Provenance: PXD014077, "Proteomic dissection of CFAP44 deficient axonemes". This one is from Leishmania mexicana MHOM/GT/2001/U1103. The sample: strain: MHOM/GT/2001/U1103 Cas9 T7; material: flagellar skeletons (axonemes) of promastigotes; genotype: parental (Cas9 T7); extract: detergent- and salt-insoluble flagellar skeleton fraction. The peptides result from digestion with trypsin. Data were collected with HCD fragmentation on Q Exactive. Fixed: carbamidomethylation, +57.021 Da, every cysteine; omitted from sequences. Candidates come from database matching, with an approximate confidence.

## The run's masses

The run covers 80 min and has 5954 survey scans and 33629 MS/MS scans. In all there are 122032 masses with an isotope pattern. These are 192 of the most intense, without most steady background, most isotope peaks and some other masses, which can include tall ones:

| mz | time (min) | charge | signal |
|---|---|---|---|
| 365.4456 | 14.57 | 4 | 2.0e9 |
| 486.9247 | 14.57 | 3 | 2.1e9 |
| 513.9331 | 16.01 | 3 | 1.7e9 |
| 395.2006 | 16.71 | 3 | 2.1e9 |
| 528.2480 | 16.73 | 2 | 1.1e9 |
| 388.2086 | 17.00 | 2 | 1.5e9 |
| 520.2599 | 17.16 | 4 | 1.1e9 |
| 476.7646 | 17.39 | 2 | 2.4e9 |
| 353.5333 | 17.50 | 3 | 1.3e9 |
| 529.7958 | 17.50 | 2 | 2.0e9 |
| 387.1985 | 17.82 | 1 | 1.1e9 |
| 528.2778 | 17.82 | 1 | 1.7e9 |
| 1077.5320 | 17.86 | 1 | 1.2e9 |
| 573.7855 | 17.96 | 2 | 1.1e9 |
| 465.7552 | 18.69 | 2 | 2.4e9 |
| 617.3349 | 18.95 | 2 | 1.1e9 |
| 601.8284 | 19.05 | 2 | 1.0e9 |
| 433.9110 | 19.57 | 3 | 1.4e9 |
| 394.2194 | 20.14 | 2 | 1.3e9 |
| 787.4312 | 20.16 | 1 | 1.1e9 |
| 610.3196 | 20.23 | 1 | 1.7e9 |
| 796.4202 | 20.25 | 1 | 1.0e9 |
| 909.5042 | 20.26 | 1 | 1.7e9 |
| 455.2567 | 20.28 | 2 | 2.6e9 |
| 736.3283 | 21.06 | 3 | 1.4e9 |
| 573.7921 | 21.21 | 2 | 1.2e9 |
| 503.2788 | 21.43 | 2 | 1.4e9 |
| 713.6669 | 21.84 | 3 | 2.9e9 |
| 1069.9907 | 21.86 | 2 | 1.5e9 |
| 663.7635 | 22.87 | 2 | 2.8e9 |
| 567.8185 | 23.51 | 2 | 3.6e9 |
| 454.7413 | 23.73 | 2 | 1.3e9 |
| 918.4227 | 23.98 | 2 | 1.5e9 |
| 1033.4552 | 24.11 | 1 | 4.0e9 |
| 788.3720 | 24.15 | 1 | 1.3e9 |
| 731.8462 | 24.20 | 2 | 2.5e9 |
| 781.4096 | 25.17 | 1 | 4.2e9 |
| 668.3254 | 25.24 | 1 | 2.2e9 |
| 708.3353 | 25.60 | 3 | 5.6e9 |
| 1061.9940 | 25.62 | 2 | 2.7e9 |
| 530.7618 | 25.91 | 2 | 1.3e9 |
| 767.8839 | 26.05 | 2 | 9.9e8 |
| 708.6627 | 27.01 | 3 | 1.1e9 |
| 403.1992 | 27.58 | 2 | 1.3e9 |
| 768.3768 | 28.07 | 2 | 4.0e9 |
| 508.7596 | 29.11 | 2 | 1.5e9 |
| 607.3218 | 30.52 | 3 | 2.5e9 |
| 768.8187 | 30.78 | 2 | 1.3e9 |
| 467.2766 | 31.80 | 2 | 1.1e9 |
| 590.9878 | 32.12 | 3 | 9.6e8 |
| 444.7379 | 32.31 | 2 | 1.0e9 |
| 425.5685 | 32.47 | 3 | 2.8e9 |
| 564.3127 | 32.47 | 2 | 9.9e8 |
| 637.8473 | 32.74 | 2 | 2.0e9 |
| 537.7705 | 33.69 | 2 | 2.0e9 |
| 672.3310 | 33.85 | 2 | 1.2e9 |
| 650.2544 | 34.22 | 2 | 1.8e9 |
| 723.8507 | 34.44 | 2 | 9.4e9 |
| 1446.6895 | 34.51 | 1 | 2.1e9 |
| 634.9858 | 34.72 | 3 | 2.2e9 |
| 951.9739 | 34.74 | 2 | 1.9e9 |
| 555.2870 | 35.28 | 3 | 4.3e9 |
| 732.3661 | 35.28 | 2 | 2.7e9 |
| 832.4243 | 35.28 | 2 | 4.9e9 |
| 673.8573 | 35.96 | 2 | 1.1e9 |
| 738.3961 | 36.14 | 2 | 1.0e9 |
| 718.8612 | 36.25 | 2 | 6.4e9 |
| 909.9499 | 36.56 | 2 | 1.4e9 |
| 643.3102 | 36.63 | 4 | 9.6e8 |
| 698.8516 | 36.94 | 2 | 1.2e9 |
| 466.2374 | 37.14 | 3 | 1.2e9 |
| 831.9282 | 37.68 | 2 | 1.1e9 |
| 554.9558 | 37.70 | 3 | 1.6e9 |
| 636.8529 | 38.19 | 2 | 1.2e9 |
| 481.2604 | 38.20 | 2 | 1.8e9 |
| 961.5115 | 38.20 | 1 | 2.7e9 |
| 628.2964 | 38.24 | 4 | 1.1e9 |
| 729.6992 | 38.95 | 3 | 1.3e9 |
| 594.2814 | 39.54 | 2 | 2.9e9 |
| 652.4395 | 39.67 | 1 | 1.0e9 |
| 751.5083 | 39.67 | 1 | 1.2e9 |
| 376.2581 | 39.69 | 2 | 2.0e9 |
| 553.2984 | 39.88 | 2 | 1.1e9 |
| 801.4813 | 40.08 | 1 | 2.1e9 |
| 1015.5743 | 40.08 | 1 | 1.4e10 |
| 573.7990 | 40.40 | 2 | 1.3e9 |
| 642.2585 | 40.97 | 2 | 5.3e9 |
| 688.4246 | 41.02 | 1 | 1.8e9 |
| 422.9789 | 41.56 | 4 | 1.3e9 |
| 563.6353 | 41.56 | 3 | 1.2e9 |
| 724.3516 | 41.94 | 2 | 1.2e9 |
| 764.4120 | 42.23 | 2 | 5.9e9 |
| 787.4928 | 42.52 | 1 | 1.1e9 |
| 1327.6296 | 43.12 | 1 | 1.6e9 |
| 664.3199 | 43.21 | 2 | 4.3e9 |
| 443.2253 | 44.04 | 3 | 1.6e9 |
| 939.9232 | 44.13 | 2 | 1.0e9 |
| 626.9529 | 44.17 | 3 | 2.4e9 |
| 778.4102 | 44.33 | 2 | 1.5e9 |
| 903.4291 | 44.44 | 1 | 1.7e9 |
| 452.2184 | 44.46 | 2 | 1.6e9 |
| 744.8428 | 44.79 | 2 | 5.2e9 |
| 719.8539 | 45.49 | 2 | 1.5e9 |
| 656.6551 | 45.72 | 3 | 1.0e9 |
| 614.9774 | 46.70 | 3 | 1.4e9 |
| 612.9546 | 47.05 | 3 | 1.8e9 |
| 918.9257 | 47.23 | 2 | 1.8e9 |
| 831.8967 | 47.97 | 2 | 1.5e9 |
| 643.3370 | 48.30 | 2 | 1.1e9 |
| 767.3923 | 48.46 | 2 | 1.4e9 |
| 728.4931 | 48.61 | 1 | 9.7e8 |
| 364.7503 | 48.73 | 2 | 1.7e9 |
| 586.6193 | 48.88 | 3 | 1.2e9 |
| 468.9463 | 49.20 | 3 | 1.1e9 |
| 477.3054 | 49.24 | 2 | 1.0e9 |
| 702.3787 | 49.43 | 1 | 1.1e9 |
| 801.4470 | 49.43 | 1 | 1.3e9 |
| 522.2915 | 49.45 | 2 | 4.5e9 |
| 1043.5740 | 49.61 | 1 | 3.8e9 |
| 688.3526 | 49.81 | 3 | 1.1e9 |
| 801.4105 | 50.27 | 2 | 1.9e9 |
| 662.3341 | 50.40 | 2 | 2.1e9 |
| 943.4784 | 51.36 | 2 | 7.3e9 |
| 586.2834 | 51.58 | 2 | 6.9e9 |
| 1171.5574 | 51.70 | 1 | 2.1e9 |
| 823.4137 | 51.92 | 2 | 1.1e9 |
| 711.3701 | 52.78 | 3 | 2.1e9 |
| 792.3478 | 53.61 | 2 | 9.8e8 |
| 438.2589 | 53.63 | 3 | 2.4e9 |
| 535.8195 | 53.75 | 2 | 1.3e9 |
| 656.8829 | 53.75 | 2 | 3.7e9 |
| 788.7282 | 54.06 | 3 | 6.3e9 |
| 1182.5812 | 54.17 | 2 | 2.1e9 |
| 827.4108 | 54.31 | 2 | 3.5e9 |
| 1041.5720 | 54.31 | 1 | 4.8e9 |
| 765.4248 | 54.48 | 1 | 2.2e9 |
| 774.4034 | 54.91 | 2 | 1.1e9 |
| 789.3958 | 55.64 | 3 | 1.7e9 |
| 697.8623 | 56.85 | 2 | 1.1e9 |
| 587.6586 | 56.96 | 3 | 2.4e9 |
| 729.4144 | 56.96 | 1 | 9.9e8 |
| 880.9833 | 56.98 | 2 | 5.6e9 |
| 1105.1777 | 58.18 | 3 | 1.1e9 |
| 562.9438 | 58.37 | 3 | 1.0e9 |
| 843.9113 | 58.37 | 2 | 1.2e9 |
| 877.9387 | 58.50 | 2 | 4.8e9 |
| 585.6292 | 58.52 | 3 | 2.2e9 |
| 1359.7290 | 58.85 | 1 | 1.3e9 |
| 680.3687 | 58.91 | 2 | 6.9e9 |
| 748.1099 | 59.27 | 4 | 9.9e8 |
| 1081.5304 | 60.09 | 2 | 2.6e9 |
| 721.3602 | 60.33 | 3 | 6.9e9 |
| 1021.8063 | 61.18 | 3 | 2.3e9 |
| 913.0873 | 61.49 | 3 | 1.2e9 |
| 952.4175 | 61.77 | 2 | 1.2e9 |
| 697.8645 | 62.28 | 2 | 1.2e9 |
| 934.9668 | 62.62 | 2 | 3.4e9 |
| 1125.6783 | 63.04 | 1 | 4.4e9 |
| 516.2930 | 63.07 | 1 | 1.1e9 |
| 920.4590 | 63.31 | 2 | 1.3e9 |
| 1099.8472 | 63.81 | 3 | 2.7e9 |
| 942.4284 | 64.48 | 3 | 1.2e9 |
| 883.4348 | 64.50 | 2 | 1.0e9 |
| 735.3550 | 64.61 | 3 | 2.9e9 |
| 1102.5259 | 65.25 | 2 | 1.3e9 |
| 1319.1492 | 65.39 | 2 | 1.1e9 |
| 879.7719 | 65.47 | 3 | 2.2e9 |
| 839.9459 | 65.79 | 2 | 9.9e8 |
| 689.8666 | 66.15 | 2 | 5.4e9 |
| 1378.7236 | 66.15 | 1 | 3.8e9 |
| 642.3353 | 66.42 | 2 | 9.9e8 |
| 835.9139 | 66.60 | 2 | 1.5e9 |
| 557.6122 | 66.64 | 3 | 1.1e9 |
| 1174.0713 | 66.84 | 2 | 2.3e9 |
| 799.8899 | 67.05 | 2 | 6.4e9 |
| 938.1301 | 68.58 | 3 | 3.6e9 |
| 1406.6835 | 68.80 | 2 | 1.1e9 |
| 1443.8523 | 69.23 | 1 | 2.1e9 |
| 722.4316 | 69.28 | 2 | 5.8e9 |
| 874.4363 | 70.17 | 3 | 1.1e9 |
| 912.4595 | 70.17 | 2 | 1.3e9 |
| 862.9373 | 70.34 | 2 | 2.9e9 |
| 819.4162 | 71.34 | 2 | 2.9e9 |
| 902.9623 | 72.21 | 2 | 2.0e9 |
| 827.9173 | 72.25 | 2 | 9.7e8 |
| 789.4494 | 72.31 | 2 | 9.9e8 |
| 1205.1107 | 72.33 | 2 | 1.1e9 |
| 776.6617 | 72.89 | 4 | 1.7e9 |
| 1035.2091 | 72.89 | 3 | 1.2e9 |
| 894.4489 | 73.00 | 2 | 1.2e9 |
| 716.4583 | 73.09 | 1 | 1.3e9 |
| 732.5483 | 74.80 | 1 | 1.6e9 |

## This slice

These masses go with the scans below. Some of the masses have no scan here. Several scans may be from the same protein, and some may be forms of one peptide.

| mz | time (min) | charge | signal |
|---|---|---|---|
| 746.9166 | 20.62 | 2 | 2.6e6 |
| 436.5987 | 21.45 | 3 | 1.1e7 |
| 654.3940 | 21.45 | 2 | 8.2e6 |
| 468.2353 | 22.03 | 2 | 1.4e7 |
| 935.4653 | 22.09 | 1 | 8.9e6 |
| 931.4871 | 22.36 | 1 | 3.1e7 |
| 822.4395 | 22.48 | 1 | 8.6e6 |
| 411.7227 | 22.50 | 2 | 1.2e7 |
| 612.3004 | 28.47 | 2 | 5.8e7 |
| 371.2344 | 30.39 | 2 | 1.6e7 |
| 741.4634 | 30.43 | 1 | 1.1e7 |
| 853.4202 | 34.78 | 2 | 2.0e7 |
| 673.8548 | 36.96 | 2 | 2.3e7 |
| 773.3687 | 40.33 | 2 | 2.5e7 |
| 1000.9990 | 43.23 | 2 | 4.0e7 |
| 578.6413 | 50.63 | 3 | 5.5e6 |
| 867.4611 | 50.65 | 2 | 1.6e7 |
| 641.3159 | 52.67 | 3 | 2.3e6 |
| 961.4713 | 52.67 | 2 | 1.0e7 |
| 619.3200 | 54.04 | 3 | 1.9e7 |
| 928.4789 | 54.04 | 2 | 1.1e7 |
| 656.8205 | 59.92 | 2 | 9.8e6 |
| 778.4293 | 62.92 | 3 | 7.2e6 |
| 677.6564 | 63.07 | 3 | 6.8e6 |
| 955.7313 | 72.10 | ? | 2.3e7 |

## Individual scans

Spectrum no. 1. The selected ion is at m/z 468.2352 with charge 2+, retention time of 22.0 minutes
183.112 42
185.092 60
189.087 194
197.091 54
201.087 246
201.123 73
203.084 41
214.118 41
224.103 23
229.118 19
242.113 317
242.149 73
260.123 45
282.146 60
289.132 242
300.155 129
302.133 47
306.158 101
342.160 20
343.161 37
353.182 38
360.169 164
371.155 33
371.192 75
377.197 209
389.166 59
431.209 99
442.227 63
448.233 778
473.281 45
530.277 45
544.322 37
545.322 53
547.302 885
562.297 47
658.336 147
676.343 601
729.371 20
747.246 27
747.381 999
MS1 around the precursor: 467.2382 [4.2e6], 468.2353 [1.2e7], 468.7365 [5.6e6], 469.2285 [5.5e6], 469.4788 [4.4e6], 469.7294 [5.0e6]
Proposed sequence: STAEVAAMR - 99%
From: Dynein heavy chain (LMXM_28_2880, E9B0B0)
Peak labels: 189.087 b(2), 201.087 int(AE), 201.123 int(EV-CO), 203.084 int(AM), 229.118 int(EV), 242.113 b(3)-H2O, 242.149 int(VAA), 260.123 b(3), 282.146 int(AEV-H2O), 289.132 y(2)-NH3, 300.155 int(AEV), 302.133 int(TAE), 306.158 y(2), 360.169 y(3)-NH3, 371.155 b(4)-H2O, 371.192 int(AEVA), 377.197 y(3), 389.166 b(4), 431.209 y(4)-NH3, 448.233 y(4), 530.277 y(5)-NH3, 547.302 y(5), 658.336 y(6)-H2O, 676.343 y(6), 729.371 y(7)-H2O, 747.381 y(7)

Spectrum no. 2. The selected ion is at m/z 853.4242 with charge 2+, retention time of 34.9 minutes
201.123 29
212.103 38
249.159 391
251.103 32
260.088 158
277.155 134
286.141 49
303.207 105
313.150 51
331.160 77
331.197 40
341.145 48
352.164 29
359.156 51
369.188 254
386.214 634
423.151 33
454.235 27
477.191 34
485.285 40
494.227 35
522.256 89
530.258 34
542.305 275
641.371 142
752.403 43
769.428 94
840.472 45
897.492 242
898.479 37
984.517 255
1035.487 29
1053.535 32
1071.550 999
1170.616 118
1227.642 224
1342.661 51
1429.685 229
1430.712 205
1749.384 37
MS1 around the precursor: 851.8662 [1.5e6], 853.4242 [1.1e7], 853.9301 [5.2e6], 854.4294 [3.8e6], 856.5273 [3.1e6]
Proposed sequence: LYSDGVSSGAQVGVPNR - 90%
From: Dynein heavy chain (LMXM_28_2880, E9B0B0)
Peak labels: 212.103 int(PN), 249.159 a(2), 251.103 int(YS), 260.088 int(SDG), 277.155 b(2), 331.160 int(GVSS), 359.156 int(SDGV), 369.188 y(3)-NH3, 386.214 y(3), 423.151 int(YSDG), 485.285 y(4), 542.305 y(5), 641.371 y(6), 752.403 y(7)-NH3, 769.428 y(7), 840.472 y(8), 897.492 y(9), 984.517 y(10), 1053.535 y(11)-H2O, 1071.550 y(11), 1170.616 y(12), 1227.642 y(13), 1342.661 y(14), 1429.685 y(15)

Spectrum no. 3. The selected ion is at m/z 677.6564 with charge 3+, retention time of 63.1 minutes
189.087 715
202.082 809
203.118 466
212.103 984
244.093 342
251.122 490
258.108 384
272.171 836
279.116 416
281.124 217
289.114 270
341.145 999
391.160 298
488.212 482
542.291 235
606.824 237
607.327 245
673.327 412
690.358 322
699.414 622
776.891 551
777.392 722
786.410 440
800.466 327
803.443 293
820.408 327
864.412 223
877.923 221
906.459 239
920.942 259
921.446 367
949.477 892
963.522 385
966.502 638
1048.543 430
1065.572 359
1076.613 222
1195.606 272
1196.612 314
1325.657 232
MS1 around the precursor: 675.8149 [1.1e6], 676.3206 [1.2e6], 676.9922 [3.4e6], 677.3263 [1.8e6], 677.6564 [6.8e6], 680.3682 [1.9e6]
Proposed sequence: STSN(+0.98)SPNEFVYLMMRPR picked at isotope +1 - 90%
From: Dynein heavy chain (LMXM_28_2880, E9B0B0)
Peak labels: 189.087 b(2), 212.103 int(PN), 244.093 int(NE), 258.108 b(3)-H2O, 272.171 y(2), 341.145 int(PNE), 391.160 int(NEF), 488.212 int(PNEF), 542.291 y(4)-NH3, 606.824 y(9)^2+, 607.327 y(9)^2+ isotope, 673.327 y(5)-NH3, 690.358 y(5), 776.891 y(12)^2+, 777.392 y(12)^2+ isotope, 786.410 y(6)-NH3, 803.443 y(6), 820.408 y(13)^2+, 877.923 y(14)^2+, 921.446 y(15)^2+, 949.477 y(7)-NH3, 966.502 y(7), 1048.543 y(8)-NH3, 1065.572 y(8), 1195.606 y(9)-NH3, 1196.612 y(9)-NH3 isotope

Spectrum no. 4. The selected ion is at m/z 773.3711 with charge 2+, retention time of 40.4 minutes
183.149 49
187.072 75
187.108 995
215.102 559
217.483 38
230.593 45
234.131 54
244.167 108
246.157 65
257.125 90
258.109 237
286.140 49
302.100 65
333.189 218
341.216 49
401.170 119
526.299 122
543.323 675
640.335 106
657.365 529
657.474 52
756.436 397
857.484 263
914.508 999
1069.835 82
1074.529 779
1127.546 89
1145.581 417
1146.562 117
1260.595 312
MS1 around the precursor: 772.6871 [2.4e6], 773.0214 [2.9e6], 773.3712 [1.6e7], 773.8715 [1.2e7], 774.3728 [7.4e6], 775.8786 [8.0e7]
Proposed sequence: DVADACGTVNPLSAR - 99%
From: Dynein heavy chain (LMXM_28_2880, E9B0B0)
Peak labels: 187.072 int(AD), 187.108 a(2), 215.102 b(2), 246.157 y(2), 258.109 int(ADA), 286.140 b(3), 333.189 y(3), 401.170 b(4), 526.299 y(5)-NH3, 543.323 y(5), 640.335 y(6)-NH3, 657.365 y(6), 756.436 y(7), 857.484 y(8), 914.508 y(9), 1074.529 y(10), 1127.546 y(11)-H2O, 1145.581 y(11), 1260.595 y(12)

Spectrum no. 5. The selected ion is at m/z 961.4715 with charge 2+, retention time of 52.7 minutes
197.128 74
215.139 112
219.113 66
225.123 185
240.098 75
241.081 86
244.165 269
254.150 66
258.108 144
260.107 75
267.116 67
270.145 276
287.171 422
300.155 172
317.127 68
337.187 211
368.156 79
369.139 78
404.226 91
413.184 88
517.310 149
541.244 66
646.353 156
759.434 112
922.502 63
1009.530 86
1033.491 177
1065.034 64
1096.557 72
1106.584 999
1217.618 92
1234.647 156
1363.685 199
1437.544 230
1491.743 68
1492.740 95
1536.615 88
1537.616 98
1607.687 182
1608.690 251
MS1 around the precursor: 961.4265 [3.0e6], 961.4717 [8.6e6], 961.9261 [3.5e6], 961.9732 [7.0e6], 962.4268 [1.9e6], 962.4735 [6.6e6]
Proposed sequence: ELGMQEQPSYIELTQR - 99%
From: Dynein heavy chain (LMXM_28_2880, E9B0B0)
Peak labels: 215.139 a(2), 225.123 b(2)-H2O, 240.098 int(QE-H2O), 258.108 int(QE), 260.107 int(MQ), 300.155 b(3), 317.127 int(GMQ), 404.226 y(3), 413.184 b(4)-H2O, 517.310 y(4), 541.244 b(5)-H2O, 646.353 y(5), 759.434 y(6), 922.502 y(7), 1009.530 y(8), 1106.584 y(9), 1217.618 y(10)-NH3, 1234.647 y(10), 1363.685 y(11), 1491.743 y(12), 1492.740 y(12) isotope

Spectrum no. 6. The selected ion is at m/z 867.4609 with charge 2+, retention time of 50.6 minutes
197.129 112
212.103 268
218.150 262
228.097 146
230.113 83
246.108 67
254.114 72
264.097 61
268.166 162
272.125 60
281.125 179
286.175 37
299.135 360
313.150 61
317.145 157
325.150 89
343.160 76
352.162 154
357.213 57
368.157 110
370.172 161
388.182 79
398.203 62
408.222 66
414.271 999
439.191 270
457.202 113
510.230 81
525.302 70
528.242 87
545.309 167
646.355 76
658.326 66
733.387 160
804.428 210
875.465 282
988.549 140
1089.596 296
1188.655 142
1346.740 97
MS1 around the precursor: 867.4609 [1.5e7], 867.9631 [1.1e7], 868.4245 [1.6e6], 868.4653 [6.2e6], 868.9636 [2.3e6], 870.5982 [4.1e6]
Proposed sequence: ASASASAVTLAASTMPVAK - 99%
From: Dynein heavy chain (LMXM_28_2880, E9B0B0)
Peak labels: 197.129 int(PV), 212.103 b(3)-H2O, 218.150 y(2), 228.097 int(SAS-H2O), 230.113 b(3), 246.108 int(SAS), 268.166 int(PVA), 286.175 int(TLA), 299.135 b(4)-H2O, 317.145 b(4), 357.213 int(TLAA), 370.172 b(5)-H2O, 388.182 b(5), 414.271 y(4), 457.202 b(6)-H2O, 528.242 b(7)-H2O, 545.309 y(5), 646.355 y(6), 733.387 y(7), 804.428 y(8), 875.465 y(9), 988.549 y(10), 1089.596 y(11), 1188.655 y(12), 1346.740 y(14)

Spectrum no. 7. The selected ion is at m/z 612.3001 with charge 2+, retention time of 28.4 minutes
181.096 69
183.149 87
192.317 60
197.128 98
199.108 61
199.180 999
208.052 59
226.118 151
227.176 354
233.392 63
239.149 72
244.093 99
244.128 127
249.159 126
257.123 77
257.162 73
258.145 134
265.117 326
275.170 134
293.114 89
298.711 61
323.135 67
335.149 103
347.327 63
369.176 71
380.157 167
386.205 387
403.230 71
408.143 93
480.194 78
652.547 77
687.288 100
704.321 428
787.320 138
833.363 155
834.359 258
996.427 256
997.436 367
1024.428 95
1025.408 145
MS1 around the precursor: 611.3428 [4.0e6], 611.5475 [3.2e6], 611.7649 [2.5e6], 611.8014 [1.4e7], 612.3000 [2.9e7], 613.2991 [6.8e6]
Proposed sequence: LLYEDADQQK picked at isotope +1 - 99%
From: Dynein heavy chain (LMXM_28_2880, E9B0B0)
Peak labels: 199.180 a(2), 227.176 b(2), 244.093 int(DQ), 257.123 int(QQ), 257.162 y(2)-H2O, 258.145 y(2)-NH3, 265.117 int(YE-CO), 275.170 y(2), 293.114 int(YE), 386.205 y(3)-NH3, 403.230 y(3), 408.143 int(YED), 687.288 y(6)-NH3, 704.321 y(6), 833.363 y(7), 834.359 y(7) isotope, 996.427 y(8), 997.436 y(8) isotope

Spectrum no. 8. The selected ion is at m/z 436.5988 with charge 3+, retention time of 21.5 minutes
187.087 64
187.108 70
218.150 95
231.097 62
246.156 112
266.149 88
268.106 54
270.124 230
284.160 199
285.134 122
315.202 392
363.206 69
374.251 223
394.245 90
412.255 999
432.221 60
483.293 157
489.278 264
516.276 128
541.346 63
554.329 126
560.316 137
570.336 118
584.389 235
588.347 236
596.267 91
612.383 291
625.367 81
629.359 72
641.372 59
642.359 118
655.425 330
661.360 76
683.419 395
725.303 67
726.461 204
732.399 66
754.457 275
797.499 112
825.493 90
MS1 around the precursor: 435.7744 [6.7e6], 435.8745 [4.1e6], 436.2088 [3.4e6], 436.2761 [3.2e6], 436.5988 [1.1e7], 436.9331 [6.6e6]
Proposed sequence: LLRGTAAAAAPPAK - 99%
From: Dynein heavy chain (LMXM_28_2880, E9B0B0)
Peak labels: 218.150 y(2), 266.149 int(APP), 315.202 y(3), 394.245 y(4)-H2O, 412.255 y(4), 483.293 y(5), 541.346 b(5), 554.329 y(6), 584.389 a(6), 612.383 b(6), 625.367 y(7), 655.425 a(7), 683.419 b(7), 726.461 a(8), 754.457 b(8), 797.499 a(9), 825.493 b(9)
Probably co-isolated: EWEEATADARK (3+), giving 374.251 y(3), 489.278 y(4), 560.316 y(5), 661.360 y(6), 732.399 y(7)

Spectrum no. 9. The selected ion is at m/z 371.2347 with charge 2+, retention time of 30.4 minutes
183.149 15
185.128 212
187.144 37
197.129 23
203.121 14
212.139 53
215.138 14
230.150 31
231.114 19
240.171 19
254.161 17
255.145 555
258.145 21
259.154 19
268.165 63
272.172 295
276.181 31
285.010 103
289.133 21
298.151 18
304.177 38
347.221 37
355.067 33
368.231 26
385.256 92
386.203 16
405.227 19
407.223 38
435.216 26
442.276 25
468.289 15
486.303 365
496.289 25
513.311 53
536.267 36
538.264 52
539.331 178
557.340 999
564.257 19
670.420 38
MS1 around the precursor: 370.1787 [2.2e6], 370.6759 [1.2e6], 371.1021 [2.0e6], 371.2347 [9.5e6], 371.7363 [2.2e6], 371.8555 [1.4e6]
Proposed sequence: ALATIPR - 95%
From: Dynein heavy chain (LMXM_28_2880, E9B0B0)
Peak labels: 185.128 b(2), 187.144 int(TI-CO), 197.129 int(TI-H2O), 215.138 int(TI), 254.161 y(2)-H2O, 255.145 y(2)-NH3, 272.172 y(2), 368.231 y(3)-NH3, 385.256 y(3), 468.289 y(4)-H2O, 486.303 y(4), 539.331 y(5)-H2O, 557.340 y(5), 670.420 y(6)

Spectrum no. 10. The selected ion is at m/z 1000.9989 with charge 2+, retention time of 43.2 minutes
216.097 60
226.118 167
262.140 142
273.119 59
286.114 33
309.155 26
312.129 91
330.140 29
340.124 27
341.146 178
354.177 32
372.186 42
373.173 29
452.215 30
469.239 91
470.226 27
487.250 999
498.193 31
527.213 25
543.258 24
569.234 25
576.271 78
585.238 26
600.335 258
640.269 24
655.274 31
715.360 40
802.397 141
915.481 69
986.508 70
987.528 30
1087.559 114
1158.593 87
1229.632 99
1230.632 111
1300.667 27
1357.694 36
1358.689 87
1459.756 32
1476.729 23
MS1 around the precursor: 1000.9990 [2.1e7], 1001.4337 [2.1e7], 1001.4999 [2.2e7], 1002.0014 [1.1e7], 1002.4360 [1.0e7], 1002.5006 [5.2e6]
Proposed sequence: VSAGGGNTGAAATALSDLPQDK - 99%
From: Dynein heavy chain (LMXM_28_2880, E9B0B0)
Peak labels: 216.097 int(NT), 226.118 int(PQ), 262.140 y(2), 273.119 int(GNT), 286.114 int(GGGN), 330.140 int(GGNT), 341.146 int(PQD), 354.177 b(5)-H2O, 372.186 b(5), 373.173 y(3)-NH3, 469.239 y(4)-H2O, 470.226 y(4)-NH3, 487.250 y(4), 543.258 b(7), 600.335 y(5), 715.360 y(6), 802.397 y(7), 915.481 y(8), 986.508 y(9), 1087.559 y(10), 1158.593 y(11), 1229.632 y(12), 1230.632 y(12) isotope, 1300.667 y(13), 1357.694 y(14)

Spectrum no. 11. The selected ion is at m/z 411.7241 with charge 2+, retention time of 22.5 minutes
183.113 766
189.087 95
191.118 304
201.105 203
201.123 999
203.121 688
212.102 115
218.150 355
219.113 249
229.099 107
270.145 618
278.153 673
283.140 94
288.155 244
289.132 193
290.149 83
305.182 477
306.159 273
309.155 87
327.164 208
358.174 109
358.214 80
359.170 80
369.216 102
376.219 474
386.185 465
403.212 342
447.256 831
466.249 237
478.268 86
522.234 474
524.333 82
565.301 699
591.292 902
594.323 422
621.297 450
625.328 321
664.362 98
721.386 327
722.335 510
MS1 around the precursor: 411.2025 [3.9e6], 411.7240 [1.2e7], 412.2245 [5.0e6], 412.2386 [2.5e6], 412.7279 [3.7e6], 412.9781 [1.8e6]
Proposed sequence: EVFAASAK - 90%
From: Dynein heavy chain (LMXM_28_2880, E9B0B0)
Peak labels: 201.123 a(2), 218.150 y(2), 288.155 y(3)-NH3, 290.149 int(FAA), 305.182 y(3), 358.174 b(3)-H2O, 376.219 y(4), 403.212 precursor-NH3^2+, 447.256 y(5), 594.323 y(6)

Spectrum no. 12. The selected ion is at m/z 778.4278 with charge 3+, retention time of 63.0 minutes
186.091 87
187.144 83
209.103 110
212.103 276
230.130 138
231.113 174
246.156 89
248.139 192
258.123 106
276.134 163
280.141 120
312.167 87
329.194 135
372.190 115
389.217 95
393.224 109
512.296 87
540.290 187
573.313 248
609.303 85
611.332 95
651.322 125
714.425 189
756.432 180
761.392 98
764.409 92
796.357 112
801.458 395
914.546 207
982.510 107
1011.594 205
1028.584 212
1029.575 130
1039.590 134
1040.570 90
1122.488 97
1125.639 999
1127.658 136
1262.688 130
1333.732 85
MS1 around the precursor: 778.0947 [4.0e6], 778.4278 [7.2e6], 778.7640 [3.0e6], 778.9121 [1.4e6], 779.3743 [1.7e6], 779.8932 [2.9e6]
Proposed sequence: QFLAAHLFAAHPNLSGALQAVR picked at isotope +1 - 90%
From: Dynein heavy chain (LMXM_28_2880, E9B0B0)
Peak labels: 209.103 int(AH), 212.103 int(PN), 248.139 a(2), 258.123 b(2)-H2O, 276.134 b(2), 280.141 int(AAH), 372.190 b(3)-NH3, 389.217 b(3), 393.224 int(LAAH), 651.322 b(6)-NH3, 714.425 y(7), 764.409 b(7)-NH3, 801.458 y(8), 914.546 y(9), 982.510 b(9)-NH3, 1028.584 y(10), 1125.639 y(11), 1262.688 y(12), 1333.732 y(13)

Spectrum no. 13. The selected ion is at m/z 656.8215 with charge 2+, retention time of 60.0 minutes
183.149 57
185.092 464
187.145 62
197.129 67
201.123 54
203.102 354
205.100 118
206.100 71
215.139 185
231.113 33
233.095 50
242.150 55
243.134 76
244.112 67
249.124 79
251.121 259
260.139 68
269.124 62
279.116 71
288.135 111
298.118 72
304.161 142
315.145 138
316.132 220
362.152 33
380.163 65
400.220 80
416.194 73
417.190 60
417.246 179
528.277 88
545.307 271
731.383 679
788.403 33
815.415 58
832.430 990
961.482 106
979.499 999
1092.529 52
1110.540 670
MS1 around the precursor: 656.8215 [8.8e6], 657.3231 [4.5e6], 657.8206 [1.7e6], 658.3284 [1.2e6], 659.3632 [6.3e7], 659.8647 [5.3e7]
Proposed sequence: TTMFTWQLER - 99%
From: Dynein heavy chain (LMXM_28_2880, E9B0B0)
Peak labels: 185.092 b(2)-H2O, 203.102 b(2), 205.100 int(TM-CO), 215.139 int(LE-CO), 231.113 int(FT-H2O), 233.095 int(TM), 242.150 int(QL), 243.134 int(LE), 249.124 int(FT), 251.121 int(MF-CO), 260.139 int(TW-CO), 279.116 int(MF), 288.135 int(TW), 304.161 y(2), 315.145 int(WQ), 316.132 b(3)-H2O, 362.152 int(TMF-H2O), 380.163 int(TMF), 400.220 y(3)-NH3, 416.194 int(TWQ), 417.246 y(3), 528.277 y(4)-NH3, 545.307 y(4), 731.383 y(5), 832.430 y(6), 961.482 y(7)-H2O, 979.499 y(7), 1092.529 y(8)-H2O, 1110.540 y(8)

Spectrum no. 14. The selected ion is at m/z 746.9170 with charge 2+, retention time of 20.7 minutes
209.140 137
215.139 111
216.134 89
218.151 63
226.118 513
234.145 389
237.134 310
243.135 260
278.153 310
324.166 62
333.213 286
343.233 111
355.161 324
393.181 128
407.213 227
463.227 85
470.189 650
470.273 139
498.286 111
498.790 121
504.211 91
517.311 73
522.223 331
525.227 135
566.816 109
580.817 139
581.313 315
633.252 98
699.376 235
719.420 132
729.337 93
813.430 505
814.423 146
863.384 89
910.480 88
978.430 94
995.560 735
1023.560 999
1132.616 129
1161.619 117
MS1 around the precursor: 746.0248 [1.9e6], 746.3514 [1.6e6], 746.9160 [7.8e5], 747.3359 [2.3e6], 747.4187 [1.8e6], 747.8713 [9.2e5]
Proposed sequence: LEATQRNPIHVSK - 99%
From: Dynein heavy chain (LMXM_28_2880, E9B0B0)
Peak labels: 215.139 a(2), 216.134 y(2)-H2O, 234.145 y(2), 243.135 b(2), 324.166 int(HVS), 333.213 y(3), 407.213 b(7)^2+, 470.273 y(4), 580.817 b(10)^2+, 699.376 b(6), 813.430 b(7), 910.480 b(8), 995.560 a(9), 1023.560 b(9)

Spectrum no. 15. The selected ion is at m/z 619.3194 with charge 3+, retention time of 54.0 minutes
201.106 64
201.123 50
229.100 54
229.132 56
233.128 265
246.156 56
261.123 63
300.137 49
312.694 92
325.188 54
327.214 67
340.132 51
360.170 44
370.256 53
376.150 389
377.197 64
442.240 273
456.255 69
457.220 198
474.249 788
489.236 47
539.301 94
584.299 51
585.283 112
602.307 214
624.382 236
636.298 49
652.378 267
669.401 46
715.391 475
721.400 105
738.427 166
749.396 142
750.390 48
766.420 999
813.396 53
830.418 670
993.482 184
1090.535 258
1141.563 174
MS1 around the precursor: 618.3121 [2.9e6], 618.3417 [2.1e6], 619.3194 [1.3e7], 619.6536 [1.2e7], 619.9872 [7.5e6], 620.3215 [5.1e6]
Proposed sequence: GIRDPLNPYDLQPMAR - 99%
From: Dynein heavy chain (LMXM_28_2880, E9B0B0)
Peak labels: 201.106 int(PM-CO), 229.100 int(PM), 229.132 y(2)-NH3, 233.128 int(PY-CO), 246.156 y(2), 261.123 int(PY), 300.137 int(PMA), 325.188 int(PLN), 327.214 b(3), 360.170 y(3)-NH3, 376.150 int(PYD), 377.197 y(3), 442.240 b(4), 457.220 y(4)-NH3, 474.249 y(4), 489.236 int(PYDL), 585.283 y(5)-NH3, 602.307 y(5), 624.382 a(6), 652.378 b(6), 715.391 y(6), 738.427 a(7), 749.396 b(7)-NH3, 766.420 b(7), 813.396 y(7)-NH3, 830.418 y(7), 993.482 y(8), 1090.535 y(9), 1141.563 b(10)

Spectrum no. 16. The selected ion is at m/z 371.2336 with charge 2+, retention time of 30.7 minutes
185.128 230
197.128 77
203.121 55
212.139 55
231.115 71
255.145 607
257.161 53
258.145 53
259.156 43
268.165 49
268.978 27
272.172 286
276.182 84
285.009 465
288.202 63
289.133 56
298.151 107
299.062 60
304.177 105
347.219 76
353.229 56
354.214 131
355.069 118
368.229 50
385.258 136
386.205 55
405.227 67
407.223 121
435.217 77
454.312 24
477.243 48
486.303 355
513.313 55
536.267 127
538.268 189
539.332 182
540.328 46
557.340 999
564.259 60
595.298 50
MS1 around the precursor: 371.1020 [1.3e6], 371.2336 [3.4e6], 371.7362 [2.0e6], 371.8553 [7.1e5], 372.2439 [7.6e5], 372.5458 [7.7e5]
Same precursor as scan 9 and at about the same time. Shared peaks include that scan's b(2), y(2), y(3), y(4) and y(5).
Proposed sequence: ALATIPR - 85%
From: Dynein heavy chain (LMXM_28_2880, E9B0B0)
Peak labels: 185.128 b(2), 255.145 y(2)-NH3, 272.172 y(2), 368.229 y(3)-NH3, 385.258 y(3), 486.303 y(4), 539.332 y(5)-H2O, 557.340 y(5)

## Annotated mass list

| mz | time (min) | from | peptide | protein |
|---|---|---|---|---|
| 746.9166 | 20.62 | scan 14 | LEATQRNPIHVSK | Dynein heavy chain (E9B0B0) |
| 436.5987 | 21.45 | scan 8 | LLRGTAAAAAPPAK | Dynein heavy chain (E9B0B0) |
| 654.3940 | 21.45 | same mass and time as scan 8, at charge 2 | LLRGTAAAAAPPAK | Dynein heavy chain (E9B0B0) |
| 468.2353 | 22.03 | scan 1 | STAEVAAMR | Dynein heavy chain (E9B0B0) |
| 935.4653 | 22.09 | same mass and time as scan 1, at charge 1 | STAEVAAMR | Dynein heavy chain (E9B0B0) |
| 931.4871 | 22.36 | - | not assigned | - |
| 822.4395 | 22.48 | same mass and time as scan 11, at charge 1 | EVFAASAK | Dynein heavy chain (E9B0B0) |
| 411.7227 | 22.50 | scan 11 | EVFAASAK | Dynein heavy chain (E9B0B0) |
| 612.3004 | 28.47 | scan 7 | LLYEDADQQK picked at isotope +1 | Dynein heavy chain (E9B0B0) |
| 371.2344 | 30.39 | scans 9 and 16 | ALATIPR | Dynein heavy chain (E9B0B0) |
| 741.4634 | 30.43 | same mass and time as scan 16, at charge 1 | ALATIPR | Dynein heavy chain (E9B0B0) |
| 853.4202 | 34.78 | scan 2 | LYSDGVSSGAQVGVPNR | Dynein heavy chain (E9B0B0) |
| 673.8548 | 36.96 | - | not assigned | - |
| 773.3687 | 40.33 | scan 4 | DVADACGTVNPLSAR | Dynein heavy chain (E9B0B0) |
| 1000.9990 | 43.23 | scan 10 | VSAGGGNTGAAATALSDLPQDK | Dynein heavy chain (E9B0B0) |
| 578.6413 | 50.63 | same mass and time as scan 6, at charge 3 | ASASASAVTLAASTMPVAK | Dynein heavy chain (E9B0B0) |
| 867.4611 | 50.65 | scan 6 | ASASASAVTLAASTMPVAK | Dynein heavy chain (E9B0B0) |
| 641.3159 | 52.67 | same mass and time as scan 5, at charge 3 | ELGMQEQPSYIELTQR | Dynein heavy chain (E9B0B0) |
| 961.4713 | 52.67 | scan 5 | ELGMQEQPSYIELTQR | Dynein heavy chain (E9B0B0) |
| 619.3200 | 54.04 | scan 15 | GIRDPLNPYDLQPMAR | Dynein heavy chain (E9B0B0) |
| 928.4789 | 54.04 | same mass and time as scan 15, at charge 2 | GIRDPLNPYDLQPMAR | Dynein heavy chain (E9B0B0) |
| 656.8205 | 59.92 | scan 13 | TTMFTWQLER | Dynein heavy chain (E9B0B0) |
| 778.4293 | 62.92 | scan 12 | QFLAAHLFAAHPNLSGALQAVR picked at isotope +1 | Dynein heavy chain (E9B0B0) |
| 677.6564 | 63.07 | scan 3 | STSN(+0.98)SPNEFVYLMMRPR picked at isotope +1 | Dynein heavy chain (E9B0B0) |
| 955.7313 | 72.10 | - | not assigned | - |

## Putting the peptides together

- Scans 1, 2, 3, 4, 5, 6, 7, 8, 9, 10, 11, 12, 13, 14, 15 and 16: 15 peptides of Dynein heavy chain (LMXM_28_2880, E9B0B0). These scans cover residues 14-32, 36-80, 140-147, 155-168, 177-214, 218-250, 324-345, 402-411, 416-425 and 433-448 of its 4230 residues.